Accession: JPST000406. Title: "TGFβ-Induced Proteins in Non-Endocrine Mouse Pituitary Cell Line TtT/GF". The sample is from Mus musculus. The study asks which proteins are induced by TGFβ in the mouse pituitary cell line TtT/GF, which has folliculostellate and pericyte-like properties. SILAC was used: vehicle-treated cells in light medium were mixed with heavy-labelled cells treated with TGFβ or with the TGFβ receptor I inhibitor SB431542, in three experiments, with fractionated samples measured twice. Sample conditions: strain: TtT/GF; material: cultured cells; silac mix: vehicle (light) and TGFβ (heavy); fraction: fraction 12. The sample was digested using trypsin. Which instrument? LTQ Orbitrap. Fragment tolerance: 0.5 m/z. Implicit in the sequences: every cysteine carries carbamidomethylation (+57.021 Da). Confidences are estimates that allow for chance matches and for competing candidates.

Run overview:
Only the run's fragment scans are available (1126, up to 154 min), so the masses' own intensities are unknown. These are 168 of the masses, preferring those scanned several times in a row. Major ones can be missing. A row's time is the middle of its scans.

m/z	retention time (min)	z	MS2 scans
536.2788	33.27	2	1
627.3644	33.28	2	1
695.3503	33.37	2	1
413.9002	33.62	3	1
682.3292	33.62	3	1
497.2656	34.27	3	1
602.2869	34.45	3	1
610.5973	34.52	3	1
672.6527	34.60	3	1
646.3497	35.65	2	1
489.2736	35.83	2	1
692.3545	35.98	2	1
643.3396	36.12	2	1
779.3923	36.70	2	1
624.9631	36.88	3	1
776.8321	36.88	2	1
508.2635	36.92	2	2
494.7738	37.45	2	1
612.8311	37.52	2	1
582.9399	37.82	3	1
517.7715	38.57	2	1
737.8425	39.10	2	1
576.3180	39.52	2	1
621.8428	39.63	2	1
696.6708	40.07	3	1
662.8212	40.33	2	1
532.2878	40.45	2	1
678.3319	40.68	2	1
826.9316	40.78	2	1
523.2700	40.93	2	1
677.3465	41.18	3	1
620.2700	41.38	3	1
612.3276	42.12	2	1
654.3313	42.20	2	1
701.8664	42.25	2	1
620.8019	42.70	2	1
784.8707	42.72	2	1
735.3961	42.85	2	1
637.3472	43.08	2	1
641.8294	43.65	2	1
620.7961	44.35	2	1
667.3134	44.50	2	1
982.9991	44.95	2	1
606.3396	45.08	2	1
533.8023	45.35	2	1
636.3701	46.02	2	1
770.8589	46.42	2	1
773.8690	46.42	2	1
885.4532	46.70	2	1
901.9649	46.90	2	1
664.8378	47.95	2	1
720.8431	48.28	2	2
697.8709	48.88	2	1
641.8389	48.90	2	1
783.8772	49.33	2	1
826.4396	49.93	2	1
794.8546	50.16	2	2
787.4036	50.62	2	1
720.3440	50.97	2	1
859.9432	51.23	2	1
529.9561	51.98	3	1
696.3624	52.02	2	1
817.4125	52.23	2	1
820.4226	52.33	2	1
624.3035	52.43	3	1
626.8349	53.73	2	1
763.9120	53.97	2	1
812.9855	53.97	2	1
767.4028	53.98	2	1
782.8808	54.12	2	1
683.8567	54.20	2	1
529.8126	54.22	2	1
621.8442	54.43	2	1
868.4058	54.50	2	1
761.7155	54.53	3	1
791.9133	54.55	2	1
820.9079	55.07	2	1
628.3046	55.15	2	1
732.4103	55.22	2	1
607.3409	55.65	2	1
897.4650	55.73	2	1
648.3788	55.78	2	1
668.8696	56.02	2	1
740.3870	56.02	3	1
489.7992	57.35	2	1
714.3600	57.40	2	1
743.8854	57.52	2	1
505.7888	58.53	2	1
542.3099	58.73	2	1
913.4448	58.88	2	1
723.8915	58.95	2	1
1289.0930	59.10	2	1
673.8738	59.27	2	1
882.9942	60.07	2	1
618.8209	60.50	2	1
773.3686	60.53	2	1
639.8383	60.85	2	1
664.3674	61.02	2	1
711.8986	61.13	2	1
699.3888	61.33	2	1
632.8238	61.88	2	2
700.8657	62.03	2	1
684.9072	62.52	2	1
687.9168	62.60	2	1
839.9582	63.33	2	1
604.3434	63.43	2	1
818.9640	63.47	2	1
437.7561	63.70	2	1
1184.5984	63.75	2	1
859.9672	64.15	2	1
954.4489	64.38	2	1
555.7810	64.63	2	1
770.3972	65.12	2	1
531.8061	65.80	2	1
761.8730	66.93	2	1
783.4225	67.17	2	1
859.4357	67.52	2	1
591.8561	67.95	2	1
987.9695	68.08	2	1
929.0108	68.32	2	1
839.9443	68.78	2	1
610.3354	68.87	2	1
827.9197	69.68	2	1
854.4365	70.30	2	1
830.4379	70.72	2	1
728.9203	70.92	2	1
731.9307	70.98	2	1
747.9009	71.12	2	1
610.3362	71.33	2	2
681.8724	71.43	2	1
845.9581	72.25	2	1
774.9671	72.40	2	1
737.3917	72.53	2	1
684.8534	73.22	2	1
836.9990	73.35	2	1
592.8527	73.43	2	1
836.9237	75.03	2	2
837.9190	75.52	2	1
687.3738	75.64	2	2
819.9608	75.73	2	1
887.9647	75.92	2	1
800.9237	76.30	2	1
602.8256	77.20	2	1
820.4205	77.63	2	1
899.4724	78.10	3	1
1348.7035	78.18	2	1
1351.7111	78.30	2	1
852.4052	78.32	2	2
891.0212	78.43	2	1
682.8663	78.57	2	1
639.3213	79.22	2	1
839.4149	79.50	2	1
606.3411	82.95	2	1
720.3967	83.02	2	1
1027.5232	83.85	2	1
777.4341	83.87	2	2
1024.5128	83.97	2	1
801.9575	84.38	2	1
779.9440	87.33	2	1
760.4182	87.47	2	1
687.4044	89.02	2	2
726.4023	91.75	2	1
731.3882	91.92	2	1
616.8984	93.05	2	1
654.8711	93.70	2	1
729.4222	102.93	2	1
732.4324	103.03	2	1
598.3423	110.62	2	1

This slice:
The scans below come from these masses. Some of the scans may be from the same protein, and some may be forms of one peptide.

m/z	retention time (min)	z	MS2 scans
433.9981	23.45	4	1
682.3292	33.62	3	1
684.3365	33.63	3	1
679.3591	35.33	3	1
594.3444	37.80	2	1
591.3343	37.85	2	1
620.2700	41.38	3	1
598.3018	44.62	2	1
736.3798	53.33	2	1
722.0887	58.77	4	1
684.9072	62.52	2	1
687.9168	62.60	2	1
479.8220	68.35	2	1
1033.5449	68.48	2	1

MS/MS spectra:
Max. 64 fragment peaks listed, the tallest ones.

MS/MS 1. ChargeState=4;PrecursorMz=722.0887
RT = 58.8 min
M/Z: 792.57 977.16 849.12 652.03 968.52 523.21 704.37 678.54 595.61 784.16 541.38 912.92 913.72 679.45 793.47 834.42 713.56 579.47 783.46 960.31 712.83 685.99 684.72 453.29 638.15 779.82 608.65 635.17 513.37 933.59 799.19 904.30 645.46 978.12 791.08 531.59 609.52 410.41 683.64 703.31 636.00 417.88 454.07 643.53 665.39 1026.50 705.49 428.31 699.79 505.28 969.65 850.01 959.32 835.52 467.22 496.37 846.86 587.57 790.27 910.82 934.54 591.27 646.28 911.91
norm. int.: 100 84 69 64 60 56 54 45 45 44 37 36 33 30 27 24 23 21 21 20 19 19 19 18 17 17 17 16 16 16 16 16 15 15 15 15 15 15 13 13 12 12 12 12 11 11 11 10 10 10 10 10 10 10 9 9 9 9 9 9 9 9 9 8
Ranked matches:
1. IHQIGPGMVQQIQSVCMECQGHGER(+6.02)	0.99
Protein: DnaJ homolog subfamily A member 1 (Dnaja1, P63037)
Marked peaks: 792.57: y(13)²⁺ | 977.16: y(16)²⁺ | 849.12: y(14)²⁺ | 652.03: b(12)²⁺ | 595.61: b(11)²⁺ | 912.92: y(15)²⁺ | 834.42: b(8) | 933.59: b(9) | 703.31: b(7) | 417.88: b(8)²⁺ | 1026.50: y(17)²⁺ | 835.52: b(8) M+1 | 934.54: b(9) M+1

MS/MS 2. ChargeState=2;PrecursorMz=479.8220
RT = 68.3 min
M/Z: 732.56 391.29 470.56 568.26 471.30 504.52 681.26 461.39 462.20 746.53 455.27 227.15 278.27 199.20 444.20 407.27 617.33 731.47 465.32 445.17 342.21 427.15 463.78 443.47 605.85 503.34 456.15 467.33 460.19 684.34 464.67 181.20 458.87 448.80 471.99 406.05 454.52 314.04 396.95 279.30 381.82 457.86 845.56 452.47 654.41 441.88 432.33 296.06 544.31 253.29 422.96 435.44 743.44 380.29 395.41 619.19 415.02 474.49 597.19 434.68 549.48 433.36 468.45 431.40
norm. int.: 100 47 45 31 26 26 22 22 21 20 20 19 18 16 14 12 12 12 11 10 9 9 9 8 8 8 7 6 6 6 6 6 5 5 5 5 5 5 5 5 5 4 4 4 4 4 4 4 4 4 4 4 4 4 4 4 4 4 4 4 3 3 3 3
Ranked matches:
1. IIDLIIPR(+6.02)	0.99
Protein: Delta-1-pyrroline-5-carboxylate synthase (Aldh18a1, Q9Z110)
Marked peaks: 732.56: y(6) | 391.29: y(3) | 470.56: parent-H2O²⁺ | 568.26: b(5) | 504.52: y(4) | 681.26: b(6) | 455.27: b(4) | 227.15: b(2) | 278.27: y(2) | 199.20: a(2) | 617.33: y(5) | 342.21: b(3) | 456.15: b(4) M+1 | 181.20: y(1) | 845.56: y(7)

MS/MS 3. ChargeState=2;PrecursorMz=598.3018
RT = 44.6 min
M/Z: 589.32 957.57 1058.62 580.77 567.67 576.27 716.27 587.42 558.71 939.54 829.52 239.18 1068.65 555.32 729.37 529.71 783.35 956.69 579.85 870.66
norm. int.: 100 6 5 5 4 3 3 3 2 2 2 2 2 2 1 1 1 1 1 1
Ranked matches:
1. HTQLEQMFR(+6.02)	0.99
Protein: Ribosome maturation protein SBDS (Sbds, P70122)
Marked peaks: 589.32: parent-H2O²⁺ | 957.57: y(7) | 1058.62: y(8) | 587.42: y(4) | 939.54: y(7)-H2O | 239.18: b(2)

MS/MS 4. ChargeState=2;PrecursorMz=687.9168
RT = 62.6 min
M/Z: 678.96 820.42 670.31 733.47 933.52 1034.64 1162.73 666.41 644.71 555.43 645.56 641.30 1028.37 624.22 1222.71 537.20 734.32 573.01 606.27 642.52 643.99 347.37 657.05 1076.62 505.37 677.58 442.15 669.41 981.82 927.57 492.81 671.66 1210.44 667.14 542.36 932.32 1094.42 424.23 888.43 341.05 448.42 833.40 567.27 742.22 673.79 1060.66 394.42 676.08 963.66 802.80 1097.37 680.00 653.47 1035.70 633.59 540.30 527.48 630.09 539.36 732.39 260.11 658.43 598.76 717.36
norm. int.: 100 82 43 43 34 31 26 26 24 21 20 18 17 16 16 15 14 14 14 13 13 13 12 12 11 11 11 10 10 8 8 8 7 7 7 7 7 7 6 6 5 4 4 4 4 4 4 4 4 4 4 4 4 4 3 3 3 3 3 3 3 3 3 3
Ranked matches:
1. VLGATLSPELIQK(+6.02)	0.99
Protein: Puromycin-sensitive aminopeptidase (Npepps, Q11011)
Marked peaks: 678.96: parent-H2O²⁺ | 820.42: y(7) | 733.47: y(6) | 933.52: y(8) | 1034.64: y(9) | 1162.73: y(11) | 555.43: b(6) | 1222.71: b(12) | 734.32: y(6) M+1 | 573.01: y(11)-H2O²⁺ | 1076.62: b(11)-H2O | 442.15: b(5) | 424.23: b(5)-H2O | 394.42: y(3) | 963.66: b(10)-H2O | 1035.70: y(9) M+1

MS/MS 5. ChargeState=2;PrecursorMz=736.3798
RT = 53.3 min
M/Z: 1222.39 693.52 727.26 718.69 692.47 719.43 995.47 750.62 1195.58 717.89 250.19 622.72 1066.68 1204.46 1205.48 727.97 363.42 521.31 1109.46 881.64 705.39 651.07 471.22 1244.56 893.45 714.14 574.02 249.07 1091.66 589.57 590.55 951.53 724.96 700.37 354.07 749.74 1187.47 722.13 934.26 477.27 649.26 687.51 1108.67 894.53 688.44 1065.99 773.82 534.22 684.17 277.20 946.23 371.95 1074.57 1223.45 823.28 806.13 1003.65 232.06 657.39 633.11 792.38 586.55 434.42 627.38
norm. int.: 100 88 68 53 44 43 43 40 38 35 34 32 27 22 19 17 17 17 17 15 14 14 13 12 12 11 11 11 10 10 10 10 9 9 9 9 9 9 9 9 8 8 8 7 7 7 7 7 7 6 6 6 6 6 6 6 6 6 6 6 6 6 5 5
Ranked matches:
1. YLEANMTQSALPK(+6.02)	0.99
Protein: Obg-like ATPase 1 (Ola1, Q9CZ30)
Marked peaks: 1222.39: b(11) | 727.26: parent-H2O²⁺ | 995.47: y(9) | 750.62: y(7) | 1195.58: y(11) | 250.19: y(2) | 1066.68: y(10) | 1204.46: b(11)-H2O | 1205.48: b(11)-H2O M+1 | 363.42: y(3) | 521.31: y(5) | 1109.46: b(10) | 881.64: y(8) | 705.39: b(6)-NH3 | 249.07: a(2) | 951.53: b(8) | 722.13: b(6) | 934.26: b(8)-NH3 | 477.27: b(4) | 649.26: y(6) | 277.20: b(2) | 1223.45: b(11) M+1 | 823.28: b(7) | 232.06: y(2)-H2O | 434.42: y(4)

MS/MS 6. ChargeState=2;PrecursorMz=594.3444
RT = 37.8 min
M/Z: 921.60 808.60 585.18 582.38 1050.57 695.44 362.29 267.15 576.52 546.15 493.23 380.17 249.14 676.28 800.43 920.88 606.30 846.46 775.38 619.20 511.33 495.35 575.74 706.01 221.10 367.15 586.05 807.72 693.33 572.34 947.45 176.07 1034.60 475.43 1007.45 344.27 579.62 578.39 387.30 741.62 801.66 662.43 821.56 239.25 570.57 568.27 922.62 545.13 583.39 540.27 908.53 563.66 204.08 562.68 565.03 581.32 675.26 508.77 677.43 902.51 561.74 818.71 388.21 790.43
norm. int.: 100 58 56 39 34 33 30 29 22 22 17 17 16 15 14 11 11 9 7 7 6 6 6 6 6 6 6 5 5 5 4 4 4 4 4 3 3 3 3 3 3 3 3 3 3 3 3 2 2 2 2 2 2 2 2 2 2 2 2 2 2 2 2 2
Ranked matches:
1. HEILLSQSVR(+6.02)	0.99
Protein: Delta-1-pyrroline-5-carboxylate synthase (Aldh18a1, Q9Z110)
Marked peaks: 921.60: y(8) | 808.60: y(7) | 585.18: parent-H2O²⁺ | 582.38: y(5) | 1050.57: y(9) | 695.44: y(6) | 362.29: b(3)-H2O | 267.15: b(2) | 493.23: b(4) | 380.17: b(3) | 249.14: b(2)-H2O | 606.30: b(5) | 495.35: y(4) | 367.15: y(3) | 693.33: b(6) | 475.43: b(4)-H2O | 1007.45: b(9) | 578.39: a(5) | 821.56: b(7) | 239.25: a(2) | 922.62: y(8) M+1 | 583.39: y(5) M+1 | 908.53: b(8) | 790.43: y(7)-H2O

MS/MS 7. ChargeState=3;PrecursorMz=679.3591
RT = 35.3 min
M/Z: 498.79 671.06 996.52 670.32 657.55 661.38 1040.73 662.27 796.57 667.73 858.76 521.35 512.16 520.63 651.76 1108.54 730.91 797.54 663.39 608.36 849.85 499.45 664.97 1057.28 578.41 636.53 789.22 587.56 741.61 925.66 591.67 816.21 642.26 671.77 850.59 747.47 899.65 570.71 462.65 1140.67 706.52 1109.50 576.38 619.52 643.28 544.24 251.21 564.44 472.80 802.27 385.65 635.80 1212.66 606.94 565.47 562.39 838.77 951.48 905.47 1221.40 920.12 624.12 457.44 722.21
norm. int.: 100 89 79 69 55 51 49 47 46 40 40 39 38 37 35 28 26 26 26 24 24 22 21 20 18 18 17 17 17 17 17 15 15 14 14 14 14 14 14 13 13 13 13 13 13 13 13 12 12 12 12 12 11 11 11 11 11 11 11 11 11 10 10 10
Ranked matches:
1. HAPPPAAVNGQPPPEPSAPAK(+6.02)	0.90
Protein: La-related protein 1 (Larp1, Q6ZQ58)
Marked peaks: 498.79: y(10)²⁺ | 996.52: y(10) | 657.55: b(14)-H2O²⁺ | 1040.73: b(11) | 858.76: b(18)²⁺ | 520.63: b(11)²⁺ | 730.91: b(15)²⁺ | 591.67: y(12)²⁺ | 642.26: b(7) | 899.65: y(9) | 576.38: y(6) | 802.27: y(8)

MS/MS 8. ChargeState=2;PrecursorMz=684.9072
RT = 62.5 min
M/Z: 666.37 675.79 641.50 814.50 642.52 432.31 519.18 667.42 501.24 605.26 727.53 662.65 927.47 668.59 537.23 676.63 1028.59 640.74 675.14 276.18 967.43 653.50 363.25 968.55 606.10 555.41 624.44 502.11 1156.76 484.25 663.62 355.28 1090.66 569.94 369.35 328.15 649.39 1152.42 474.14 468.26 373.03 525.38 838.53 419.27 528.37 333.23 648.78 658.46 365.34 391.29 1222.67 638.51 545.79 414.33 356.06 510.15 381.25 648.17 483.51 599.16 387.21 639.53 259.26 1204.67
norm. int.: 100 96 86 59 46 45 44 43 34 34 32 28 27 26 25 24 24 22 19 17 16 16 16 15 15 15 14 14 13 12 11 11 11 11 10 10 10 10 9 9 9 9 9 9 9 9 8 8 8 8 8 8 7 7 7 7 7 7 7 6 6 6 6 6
Against scan 4, the neutral mass is about 6.02 Da lighter. Recurring here: that scan's b(6) and b(12). Moved by the same mass: that scan's y(6) to 727.53, y(7) to 814.50, y(8) to 927.47, y(9) to 1028.59, y(11) to 1156.76.
Ranked matches:
1. VLGATLSPELIQK	0.99
Protein: Puromycin-sensitive aminopeptidase (Npepps, Q11011)
Marked peaks: 675.79: parent-H2O²⁺ | 814.50: y(7) | 501.24: y(4) | 727.53: y(6) | 927.47: y(8) | 537.23: b(6)-H2O | 1028.59: y(9) | 555.41: b(6) | 624.44: b(7)-H2O | 502.11: y(4) M+1 | 1156.76: y(11) | 484.25: y(4)-NH3 | 1222.67: b(12) | 414.33: a(5) | 483.51: y(4)-H2O | 1204.67: b(12)-H2O

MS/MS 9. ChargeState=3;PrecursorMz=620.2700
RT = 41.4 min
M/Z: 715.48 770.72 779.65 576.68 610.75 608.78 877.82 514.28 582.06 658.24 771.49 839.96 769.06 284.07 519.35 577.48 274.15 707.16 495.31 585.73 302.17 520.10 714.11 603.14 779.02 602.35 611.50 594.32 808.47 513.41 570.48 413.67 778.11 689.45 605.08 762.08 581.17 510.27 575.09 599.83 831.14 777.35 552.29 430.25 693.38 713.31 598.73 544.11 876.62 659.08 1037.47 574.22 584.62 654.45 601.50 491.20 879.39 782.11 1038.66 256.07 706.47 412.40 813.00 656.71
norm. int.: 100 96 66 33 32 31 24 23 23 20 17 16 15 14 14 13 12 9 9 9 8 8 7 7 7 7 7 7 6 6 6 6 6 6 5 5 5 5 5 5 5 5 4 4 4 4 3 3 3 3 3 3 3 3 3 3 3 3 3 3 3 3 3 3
Ranked matches:
1. DWQNYYYHHQQDR(+6.02)	0.99
Protein: Heterogeneous nuclear ribonucleoprotein U-like protein 2 (Hnrnpul2, Q00PI9)
Marked peaks: 715.48: y(10)²⁺ | 779.65: y(11)²⁺ | 576.68: y(8)²⁺ | 582.06: y(12)³⁺ | 658.24: y(9)²⁺ | 839.96: b(12)²⁺ | 284.07: b(2)-H2O | 274.15: a(2) | 707.16: b(5) | 495.31: y(7)²⁺ | 585.73: b(8)²⁺ | 302.17: b(2) | 413.67: y(6)²⁺ | 552.29: y(4) | 430.25: b(3) | 544.11: b(4) | 654.45: b(9)²⁺

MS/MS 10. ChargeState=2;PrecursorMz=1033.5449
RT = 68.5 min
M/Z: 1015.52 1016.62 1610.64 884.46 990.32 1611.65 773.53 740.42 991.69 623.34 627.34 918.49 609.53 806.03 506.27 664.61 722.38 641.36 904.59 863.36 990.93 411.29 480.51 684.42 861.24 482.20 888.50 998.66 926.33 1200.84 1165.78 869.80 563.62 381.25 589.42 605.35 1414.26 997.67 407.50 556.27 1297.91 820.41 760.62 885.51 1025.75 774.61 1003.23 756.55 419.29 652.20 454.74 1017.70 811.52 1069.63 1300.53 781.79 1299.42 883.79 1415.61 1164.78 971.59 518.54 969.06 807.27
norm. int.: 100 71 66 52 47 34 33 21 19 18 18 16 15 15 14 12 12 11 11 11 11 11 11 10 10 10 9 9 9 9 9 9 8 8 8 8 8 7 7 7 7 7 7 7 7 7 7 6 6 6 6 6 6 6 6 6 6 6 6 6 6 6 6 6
Ranked matches:
1. LTLQPVDNSTISLQMGTNK(+6.02)	0.99
Protein: Calponin-3 (Cnn3, Q9DAW9)
Marked peaks: 1610.64: y(15) | 884.46: y(8) | 1611.65: y(15) M+1 | 806.03: y(15)²⁺ | 641.36: y(12)-H2O²⁺ | 863.36: b(8)-H2O | 684.42: y(6) | 869.80: y(16)²⁺ | 997.67: y(9) | 556.27: y(5) | 885.51: y(8) M+1 | 1069.63: b(10) | 1164.78: b(11)-H2O

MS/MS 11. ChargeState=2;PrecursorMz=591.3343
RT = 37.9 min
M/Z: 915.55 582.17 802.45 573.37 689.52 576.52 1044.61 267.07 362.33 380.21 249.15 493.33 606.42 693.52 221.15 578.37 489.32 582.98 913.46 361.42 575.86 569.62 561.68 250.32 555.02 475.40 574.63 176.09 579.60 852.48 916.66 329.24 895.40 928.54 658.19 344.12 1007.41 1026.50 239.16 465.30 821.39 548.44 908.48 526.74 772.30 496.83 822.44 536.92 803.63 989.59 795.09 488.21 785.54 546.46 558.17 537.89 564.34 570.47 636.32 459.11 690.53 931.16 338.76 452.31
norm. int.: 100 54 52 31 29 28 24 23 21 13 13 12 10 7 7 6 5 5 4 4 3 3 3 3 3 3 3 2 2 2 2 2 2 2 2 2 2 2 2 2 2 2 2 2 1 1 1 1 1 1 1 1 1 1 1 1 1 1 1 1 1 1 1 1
Compared with scan 6, this peptide measures about 6.02 Da lighter. Shared peaks include scan 6's b(2), b(3), b(4), b(5) and b(6). Moved by the same mass: scan 6's y(3) to 361.42, y(4) to 489.32, y(5) to 576.52, y(6) to 689.52, y(7) to 802.45.
Ranked matches:
1. HEILLSQSVR	0.99
Protein: Delta-1-pyrroline-5-carboxylate synthase (Aldh18a1, Q9Z110)
Marked peaks: 915.55: y(8) | 582.17: parent-H2O²⁺ | 802.45: y(7) | 689.52: y(6) | 576.52: y(5) | 1044.61: y(9) | 267.07: b(2) | 362.33: b(3)-H2O | 380.21: b(3) | 249.15: b(2)-H2O | 493.33: b(4) | 606.42: b(5) | 693.52: b(6) | 578.37: a(5) | 489.32: y(4) | 361.42: y(3) | 475.40: b(4)-H2O | 916.66: y(8) M+1 | 690.53: y(6) M+1

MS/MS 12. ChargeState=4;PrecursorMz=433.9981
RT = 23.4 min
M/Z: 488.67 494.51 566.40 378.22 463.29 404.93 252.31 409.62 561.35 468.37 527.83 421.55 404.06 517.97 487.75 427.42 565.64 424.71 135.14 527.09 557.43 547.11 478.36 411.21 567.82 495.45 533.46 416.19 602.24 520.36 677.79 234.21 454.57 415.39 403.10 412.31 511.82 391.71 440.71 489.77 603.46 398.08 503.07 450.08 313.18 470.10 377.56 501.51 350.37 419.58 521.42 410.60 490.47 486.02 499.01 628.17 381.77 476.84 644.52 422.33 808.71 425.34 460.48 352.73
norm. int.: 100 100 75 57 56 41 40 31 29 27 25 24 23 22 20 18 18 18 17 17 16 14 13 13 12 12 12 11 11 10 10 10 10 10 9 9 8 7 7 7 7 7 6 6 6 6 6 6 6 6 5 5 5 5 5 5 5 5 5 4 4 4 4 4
Ranked matches:
1. HNSEK(+6.02)PPEPVK(+6.02)PEVK(+6.02)	0.99
Protein: Cysteine and histidine-rich domain-containing protein 1 (Chordc1, Q9D1P4)
Marked peaks: 566.40: y(10)²⁺ | 378.22: y(10)³⁺ | 463.29: b(8)²⁺ | 404.93: y(7)²⁺ | 252.31: y(2) or b(2) | 561.35: b(10)²⁺ | 468.37: b(4) | 517.97: y(9)²⁺ | 478.36: y(4) | 602.24: b(5) | 234.21: b(2)-H2O or y(2)-H2O | 454.57: b(8)-H2O²⁺ | 511.82: b(9)²⁺ | 350.37: b(6)²⁺ | 808.71: y(7)

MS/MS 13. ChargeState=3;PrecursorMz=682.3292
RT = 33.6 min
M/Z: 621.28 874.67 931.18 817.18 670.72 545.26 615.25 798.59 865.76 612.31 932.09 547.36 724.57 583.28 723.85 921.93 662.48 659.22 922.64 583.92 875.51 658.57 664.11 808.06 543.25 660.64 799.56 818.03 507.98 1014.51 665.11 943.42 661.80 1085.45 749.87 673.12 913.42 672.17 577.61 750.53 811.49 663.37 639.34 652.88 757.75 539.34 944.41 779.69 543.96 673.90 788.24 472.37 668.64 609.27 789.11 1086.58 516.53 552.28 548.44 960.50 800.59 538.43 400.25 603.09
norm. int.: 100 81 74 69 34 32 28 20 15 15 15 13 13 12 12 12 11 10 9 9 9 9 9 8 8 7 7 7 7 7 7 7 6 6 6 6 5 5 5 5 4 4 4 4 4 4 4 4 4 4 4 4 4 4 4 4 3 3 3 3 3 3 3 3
Ranked matches:
1. ALLDGESHHAAGSHDTALSR	0.99
Protein: SH3 and PX domain-containing protein 2B (Sh3pxd2b, A2AAY5)
Marked peaks: 621.28: y(18)³⁺ | 874.67: y(17)²⁺ | 931.18: y(18)²⁺ | 817.18: y(16)²⁺ | 545.26: y(16)³⁺ | 547.36: y(5) | 583.28: y(17)³⁺ | 723.85: y(14)²⁺ | 921.93: y(18)-H2O²⁺ | 662.48: y(6) | 808.06: y(16)-H2O²⁺ | 1014.51: y(10) | 943.42: y(9) | 1085.45: y(11) | 749.87: b(15)²⁺ | 663.37: y(6) M+1 | 944.41: y(9) M+1 | 1086.58: y(11) M+1 | 548.44: y(5) M+1 | 960.50: b(9)

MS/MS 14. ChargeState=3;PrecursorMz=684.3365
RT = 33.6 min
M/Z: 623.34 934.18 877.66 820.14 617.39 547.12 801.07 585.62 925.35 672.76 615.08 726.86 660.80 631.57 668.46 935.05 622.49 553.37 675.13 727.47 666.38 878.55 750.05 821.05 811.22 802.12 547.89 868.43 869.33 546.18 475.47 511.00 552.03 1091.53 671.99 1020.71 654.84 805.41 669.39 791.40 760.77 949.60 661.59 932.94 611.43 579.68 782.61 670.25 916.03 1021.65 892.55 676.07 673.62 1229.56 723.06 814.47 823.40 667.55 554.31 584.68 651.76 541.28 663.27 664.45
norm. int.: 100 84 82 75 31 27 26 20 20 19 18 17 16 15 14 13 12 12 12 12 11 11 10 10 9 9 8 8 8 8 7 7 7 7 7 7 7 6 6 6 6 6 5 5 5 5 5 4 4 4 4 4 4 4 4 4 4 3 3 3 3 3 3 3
Relative to scan 13, the neutral mass is about 6.02 Da heavier. Shared peaks include that scan's b(15)²⁺. Moved by the same mass: scan 13's y(5) to 553.37, y(6) to 668.46, y(9) to 949.60, y(10) to 1020.71, y(11) to 1091.53.
Ranked matches:
1. ALLDGESHHAAGSHDTALSR(+6.02)	0.99
Protein: SH3 and PX domain-containing protein 2B (Sh3pxd2b, A2AAY5)
Marked peaks: 623.34: y(18)³⁺ | 934.18: y(18)²⁺ | 877.66: y(17)²⁺ | 820.14: y(16)²⁺ | 547.12: y(16)³⁺ | 585.62: y(17)³⁺ | 615.08: y(12)²⁺ or b(13)-H2O²⁺ | 726.86: y(14)²⁺ | 660.80: y(19)³⁺ | 668.46: y(6) | 553.37: y(5) | 750.05: b(15)²⁺ | 511.00: y(10)²⁺ | 1091.53: y(11) | 1020.71: y(10) | 669.39: y(6) M+1 | 949.60: y(9) | 1021.65: y(10) M+1 | 823.40: b(8) | 554.31: y(5) M+1

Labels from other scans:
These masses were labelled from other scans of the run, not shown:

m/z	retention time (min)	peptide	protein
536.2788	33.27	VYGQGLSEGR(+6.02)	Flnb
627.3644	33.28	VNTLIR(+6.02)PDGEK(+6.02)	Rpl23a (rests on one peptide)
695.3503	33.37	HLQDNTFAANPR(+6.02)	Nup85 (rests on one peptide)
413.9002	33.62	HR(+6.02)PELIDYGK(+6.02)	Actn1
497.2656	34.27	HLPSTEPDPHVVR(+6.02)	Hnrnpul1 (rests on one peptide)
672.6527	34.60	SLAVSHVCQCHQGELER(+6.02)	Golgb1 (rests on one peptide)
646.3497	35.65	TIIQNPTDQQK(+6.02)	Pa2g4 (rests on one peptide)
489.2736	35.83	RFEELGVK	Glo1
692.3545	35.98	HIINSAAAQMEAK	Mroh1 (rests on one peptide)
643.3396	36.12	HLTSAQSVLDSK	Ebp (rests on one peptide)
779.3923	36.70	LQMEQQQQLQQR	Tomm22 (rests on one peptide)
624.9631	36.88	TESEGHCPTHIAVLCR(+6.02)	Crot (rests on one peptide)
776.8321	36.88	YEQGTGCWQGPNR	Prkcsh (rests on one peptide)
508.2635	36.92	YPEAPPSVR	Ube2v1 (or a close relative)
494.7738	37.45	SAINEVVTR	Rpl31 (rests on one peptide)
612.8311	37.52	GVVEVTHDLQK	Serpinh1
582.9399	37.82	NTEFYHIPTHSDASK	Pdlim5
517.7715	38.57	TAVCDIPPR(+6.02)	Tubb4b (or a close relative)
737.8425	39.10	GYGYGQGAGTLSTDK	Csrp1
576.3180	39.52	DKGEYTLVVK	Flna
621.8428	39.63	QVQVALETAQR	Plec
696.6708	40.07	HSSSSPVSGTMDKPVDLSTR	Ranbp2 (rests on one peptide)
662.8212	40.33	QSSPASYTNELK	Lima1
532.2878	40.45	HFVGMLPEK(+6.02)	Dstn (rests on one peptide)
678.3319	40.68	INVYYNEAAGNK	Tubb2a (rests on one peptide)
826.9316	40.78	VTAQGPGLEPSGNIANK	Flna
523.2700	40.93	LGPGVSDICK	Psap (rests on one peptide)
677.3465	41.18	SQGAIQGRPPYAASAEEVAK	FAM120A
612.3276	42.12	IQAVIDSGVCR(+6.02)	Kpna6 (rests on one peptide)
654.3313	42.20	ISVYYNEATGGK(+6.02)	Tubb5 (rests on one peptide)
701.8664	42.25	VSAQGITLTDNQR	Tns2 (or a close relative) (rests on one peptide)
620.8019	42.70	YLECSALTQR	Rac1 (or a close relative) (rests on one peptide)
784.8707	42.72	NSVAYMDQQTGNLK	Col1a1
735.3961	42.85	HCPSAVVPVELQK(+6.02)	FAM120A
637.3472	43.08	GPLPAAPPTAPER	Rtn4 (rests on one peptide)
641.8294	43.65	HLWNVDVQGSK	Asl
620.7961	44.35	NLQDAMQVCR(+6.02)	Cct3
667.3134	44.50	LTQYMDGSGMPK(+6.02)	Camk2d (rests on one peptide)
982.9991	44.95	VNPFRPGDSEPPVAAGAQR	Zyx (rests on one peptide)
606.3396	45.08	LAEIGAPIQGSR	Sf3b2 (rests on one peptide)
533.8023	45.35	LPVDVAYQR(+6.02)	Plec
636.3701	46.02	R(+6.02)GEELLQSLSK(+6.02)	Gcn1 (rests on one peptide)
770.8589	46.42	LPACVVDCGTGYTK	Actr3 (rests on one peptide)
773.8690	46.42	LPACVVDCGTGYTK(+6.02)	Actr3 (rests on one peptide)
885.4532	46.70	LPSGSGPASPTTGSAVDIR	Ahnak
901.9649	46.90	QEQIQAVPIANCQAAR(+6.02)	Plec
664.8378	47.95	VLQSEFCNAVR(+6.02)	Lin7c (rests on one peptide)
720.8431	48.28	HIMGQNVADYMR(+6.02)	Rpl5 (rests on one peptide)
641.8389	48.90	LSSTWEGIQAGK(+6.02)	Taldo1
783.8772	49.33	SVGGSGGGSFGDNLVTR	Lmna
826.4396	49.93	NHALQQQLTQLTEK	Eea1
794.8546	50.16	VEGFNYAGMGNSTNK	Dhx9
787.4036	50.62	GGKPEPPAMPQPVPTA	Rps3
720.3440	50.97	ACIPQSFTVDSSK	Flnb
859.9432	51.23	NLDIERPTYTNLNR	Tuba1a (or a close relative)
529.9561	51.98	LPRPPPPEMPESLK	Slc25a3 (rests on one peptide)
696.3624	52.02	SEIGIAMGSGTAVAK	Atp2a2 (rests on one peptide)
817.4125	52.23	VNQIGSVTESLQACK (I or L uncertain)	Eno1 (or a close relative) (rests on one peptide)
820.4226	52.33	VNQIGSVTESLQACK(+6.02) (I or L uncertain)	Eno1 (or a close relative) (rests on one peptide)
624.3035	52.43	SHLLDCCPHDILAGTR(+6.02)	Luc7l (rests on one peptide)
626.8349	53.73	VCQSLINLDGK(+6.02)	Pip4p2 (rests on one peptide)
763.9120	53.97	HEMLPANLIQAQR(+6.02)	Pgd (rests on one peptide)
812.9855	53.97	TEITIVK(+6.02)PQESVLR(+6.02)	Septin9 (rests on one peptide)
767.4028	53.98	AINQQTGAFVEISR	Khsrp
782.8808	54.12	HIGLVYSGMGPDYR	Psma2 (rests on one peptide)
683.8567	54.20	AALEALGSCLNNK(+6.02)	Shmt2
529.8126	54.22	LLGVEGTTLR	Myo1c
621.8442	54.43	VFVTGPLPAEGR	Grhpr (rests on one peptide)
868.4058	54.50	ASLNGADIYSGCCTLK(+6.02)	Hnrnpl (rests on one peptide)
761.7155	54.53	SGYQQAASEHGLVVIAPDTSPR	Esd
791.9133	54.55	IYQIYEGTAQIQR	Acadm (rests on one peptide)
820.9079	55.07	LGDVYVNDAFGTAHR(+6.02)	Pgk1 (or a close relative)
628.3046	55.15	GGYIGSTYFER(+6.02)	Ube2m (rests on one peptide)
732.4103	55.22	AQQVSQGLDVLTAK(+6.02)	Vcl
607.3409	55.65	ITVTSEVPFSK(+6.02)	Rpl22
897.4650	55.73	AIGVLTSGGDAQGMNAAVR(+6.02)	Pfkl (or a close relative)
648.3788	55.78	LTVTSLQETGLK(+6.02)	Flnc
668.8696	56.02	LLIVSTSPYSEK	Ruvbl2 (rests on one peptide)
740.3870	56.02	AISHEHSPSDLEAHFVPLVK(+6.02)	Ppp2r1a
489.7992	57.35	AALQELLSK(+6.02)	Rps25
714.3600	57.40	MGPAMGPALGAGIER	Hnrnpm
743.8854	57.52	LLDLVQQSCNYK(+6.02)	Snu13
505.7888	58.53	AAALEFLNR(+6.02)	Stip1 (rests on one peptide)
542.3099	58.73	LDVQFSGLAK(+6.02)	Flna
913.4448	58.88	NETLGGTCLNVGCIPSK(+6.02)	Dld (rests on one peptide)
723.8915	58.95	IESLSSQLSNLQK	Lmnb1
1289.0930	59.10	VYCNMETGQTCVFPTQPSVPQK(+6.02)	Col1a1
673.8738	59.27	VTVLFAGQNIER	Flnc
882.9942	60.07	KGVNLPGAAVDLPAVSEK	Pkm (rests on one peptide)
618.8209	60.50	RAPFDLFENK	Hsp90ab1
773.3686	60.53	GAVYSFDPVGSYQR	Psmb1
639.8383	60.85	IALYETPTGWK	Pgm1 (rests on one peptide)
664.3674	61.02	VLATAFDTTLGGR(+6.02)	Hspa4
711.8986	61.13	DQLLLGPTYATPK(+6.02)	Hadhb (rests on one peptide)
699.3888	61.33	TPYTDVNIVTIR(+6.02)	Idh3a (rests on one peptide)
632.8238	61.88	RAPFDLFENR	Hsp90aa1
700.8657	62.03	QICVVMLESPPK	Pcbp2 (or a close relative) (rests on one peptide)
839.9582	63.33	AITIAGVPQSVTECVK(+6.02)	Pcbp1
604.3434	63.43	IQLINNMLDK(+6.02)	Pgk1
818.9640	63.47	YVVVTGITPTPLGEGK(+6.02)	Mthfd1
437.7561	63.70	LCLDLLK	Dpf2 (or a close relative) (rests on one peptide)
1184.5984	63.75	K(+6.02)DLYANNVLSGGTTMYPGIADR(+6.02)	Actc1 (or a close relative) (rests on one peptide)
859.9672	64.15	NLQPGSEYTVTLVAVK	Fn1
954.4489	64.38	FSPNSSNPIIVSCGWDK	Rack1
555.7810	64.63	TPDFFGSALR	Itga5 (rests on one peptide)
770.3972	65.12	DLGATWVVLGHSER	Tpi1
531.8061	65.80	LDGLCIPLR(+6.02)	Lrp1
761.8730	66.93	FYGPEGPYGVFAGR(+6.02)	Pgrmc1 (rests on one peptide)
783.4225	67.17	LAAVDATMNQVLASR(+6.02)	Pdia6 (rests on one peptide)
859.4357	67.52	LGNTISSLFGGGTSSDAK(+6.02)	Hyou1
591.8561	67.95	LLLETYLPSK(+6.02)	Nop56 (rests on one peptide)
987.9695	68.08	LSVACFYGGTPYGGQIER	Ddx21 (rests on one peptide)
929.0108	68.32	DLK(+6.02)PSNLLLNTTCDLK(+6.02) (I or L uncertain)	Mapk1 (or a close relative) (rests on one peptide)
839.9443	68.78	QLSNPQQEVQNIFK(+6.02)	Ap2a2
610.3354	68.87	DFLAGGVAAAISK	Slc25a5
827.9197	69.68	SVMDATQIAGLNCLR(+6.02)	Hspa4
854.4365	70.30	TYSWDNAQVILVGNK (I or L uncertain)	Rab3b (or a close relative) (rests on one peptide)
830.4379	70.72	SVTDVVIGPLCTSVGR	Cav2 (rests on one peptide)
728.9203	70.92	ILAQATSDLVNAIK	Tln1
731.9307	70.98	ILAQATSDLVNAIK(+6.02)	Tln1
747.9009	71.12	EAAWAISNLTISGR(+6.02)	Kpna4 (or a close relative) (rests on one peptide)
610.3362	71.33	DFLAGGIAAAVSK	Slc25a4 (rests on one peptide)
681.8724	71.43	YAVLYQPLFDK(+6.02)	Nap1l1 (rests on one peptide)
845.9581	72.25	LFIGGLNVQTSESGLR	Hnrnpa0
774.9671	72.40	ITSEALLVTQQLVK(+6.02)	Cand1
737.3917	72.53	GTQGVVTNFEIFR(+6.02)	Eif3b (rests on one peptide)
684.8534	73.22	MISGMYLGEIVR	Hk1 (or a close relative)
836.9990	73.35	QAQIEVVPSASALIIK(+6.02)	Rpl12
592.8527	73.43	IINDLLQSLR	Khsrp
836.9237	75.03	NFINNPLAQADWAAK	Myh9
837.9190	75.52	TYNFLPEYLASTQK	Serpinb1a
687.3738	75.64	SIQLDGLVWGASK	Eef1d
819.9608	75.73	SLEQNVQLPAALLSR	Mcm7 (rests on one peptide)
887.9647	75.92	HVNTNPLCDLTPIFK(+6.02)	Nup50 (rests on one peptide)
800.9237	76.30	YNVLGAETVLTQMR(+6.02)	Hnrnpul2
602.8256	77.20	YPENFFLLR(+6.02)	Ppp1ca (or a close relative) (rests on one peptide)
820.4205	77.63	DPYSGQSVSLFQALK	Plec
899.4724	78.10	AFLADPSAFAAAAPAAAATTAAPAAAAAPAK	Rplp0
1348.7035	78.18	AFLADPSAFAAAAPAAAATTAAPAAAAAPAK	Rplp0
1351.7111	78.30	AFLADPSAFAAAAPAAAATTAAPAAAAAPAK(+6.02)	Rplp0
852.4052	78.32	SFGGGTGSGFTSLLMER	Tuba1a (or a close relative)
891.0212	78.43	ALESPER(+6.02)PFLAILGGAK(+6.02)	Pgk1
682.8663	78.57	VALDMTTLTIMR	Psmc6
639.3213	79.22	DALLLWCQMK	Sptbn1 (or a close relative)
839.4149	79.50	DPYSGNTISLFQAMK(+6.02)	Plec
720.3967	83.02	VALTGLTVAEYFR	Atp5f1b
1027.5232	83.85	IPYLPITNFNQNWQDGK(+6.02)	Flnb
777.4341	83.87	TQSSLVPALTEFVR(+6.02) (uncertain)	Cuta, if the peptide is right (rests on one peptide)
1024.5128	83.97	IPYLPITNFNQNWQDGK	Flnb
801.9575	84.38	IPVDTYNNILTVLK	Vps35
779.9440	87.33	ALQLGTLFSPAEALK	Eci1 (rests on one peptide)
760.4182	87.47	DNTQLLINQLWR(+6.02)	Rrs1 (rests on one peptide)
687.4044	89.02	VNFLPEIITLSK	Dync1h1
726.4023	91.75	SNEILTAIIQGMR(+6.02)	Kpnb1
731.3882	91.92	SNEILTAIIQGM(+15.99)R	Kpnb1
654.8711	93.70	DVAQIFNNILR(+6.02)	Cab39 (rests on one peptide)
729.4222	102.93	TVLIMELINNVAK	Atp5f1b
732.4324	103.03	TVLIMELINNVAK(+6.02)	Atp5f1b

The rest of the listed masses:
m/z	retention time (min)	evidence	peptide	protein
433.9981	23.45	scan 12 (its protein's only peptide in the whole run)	HNSEK(+6.02)PPEPVK(+6.02)PEVK(+6.02)	Chordc1 (rests on one peptide)
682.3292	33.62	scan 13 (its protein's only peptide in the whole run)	ALLDGESHHAAGSHDTALSR	Sh3pxd2b (rests on one peptide)
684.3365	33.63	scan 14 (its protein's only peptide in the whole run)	ALLDGESHHAAGSHDTALSR(+6.02)	Sh3pxd2b (rests on one peptide)
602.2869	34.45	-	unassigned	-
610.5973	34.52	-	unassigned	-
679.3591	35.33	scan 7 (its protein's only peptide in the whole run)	HAPPPAAVNGQPPPEPSAPAK(+6.02)	Larp1 (rests on one peptide)
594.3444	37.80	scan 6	HEILLSQSVR(+6.02)	Aldh18a1
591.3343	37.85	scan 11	HEILLSQSVR	Aldh18a1
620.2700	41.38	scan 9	DWQNYYYHHQQDR(+6.02)	Hnrnpul2
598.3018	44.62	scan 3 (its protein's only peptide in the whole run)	HTQLEQMFR(+6.02)	Sbds (rests on one peptide)
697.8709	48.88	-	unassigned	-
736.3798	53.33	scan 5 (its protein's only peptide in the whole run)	YLEANMTQSALPK(+6.02)	Ola1 (rests on one peptide)
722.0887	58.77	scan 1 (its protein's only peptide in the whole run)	IHQIGPGMVQQIQSVCMECQGHGER(+6.02)	Dnaja1 (rests on one peptide)
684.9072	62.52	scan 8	VLGATLSPELIQK	Npepps
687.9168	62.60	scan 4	VLGATLSPELIQK(+6.02)	Npepps
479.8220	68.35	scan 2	IIDLIIPR(+6.02)	Aldh18a1
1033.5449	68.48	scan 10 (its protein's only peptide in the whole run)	LTLQPVDNSTISLQMGTNK(+6.02)	Cnn3 (rests on one peptide)
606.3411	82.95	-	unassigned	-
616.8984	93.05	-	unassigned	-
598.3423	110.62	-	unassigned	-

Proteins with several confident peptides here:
- Scans 2, 6 and 11: 2 peptides of Delta-1-pyrroline-5-carboxylate synthase (Aldh18a1, Q9Z110). These scans cover residues 129-138 and 551-558 of its 795 residues.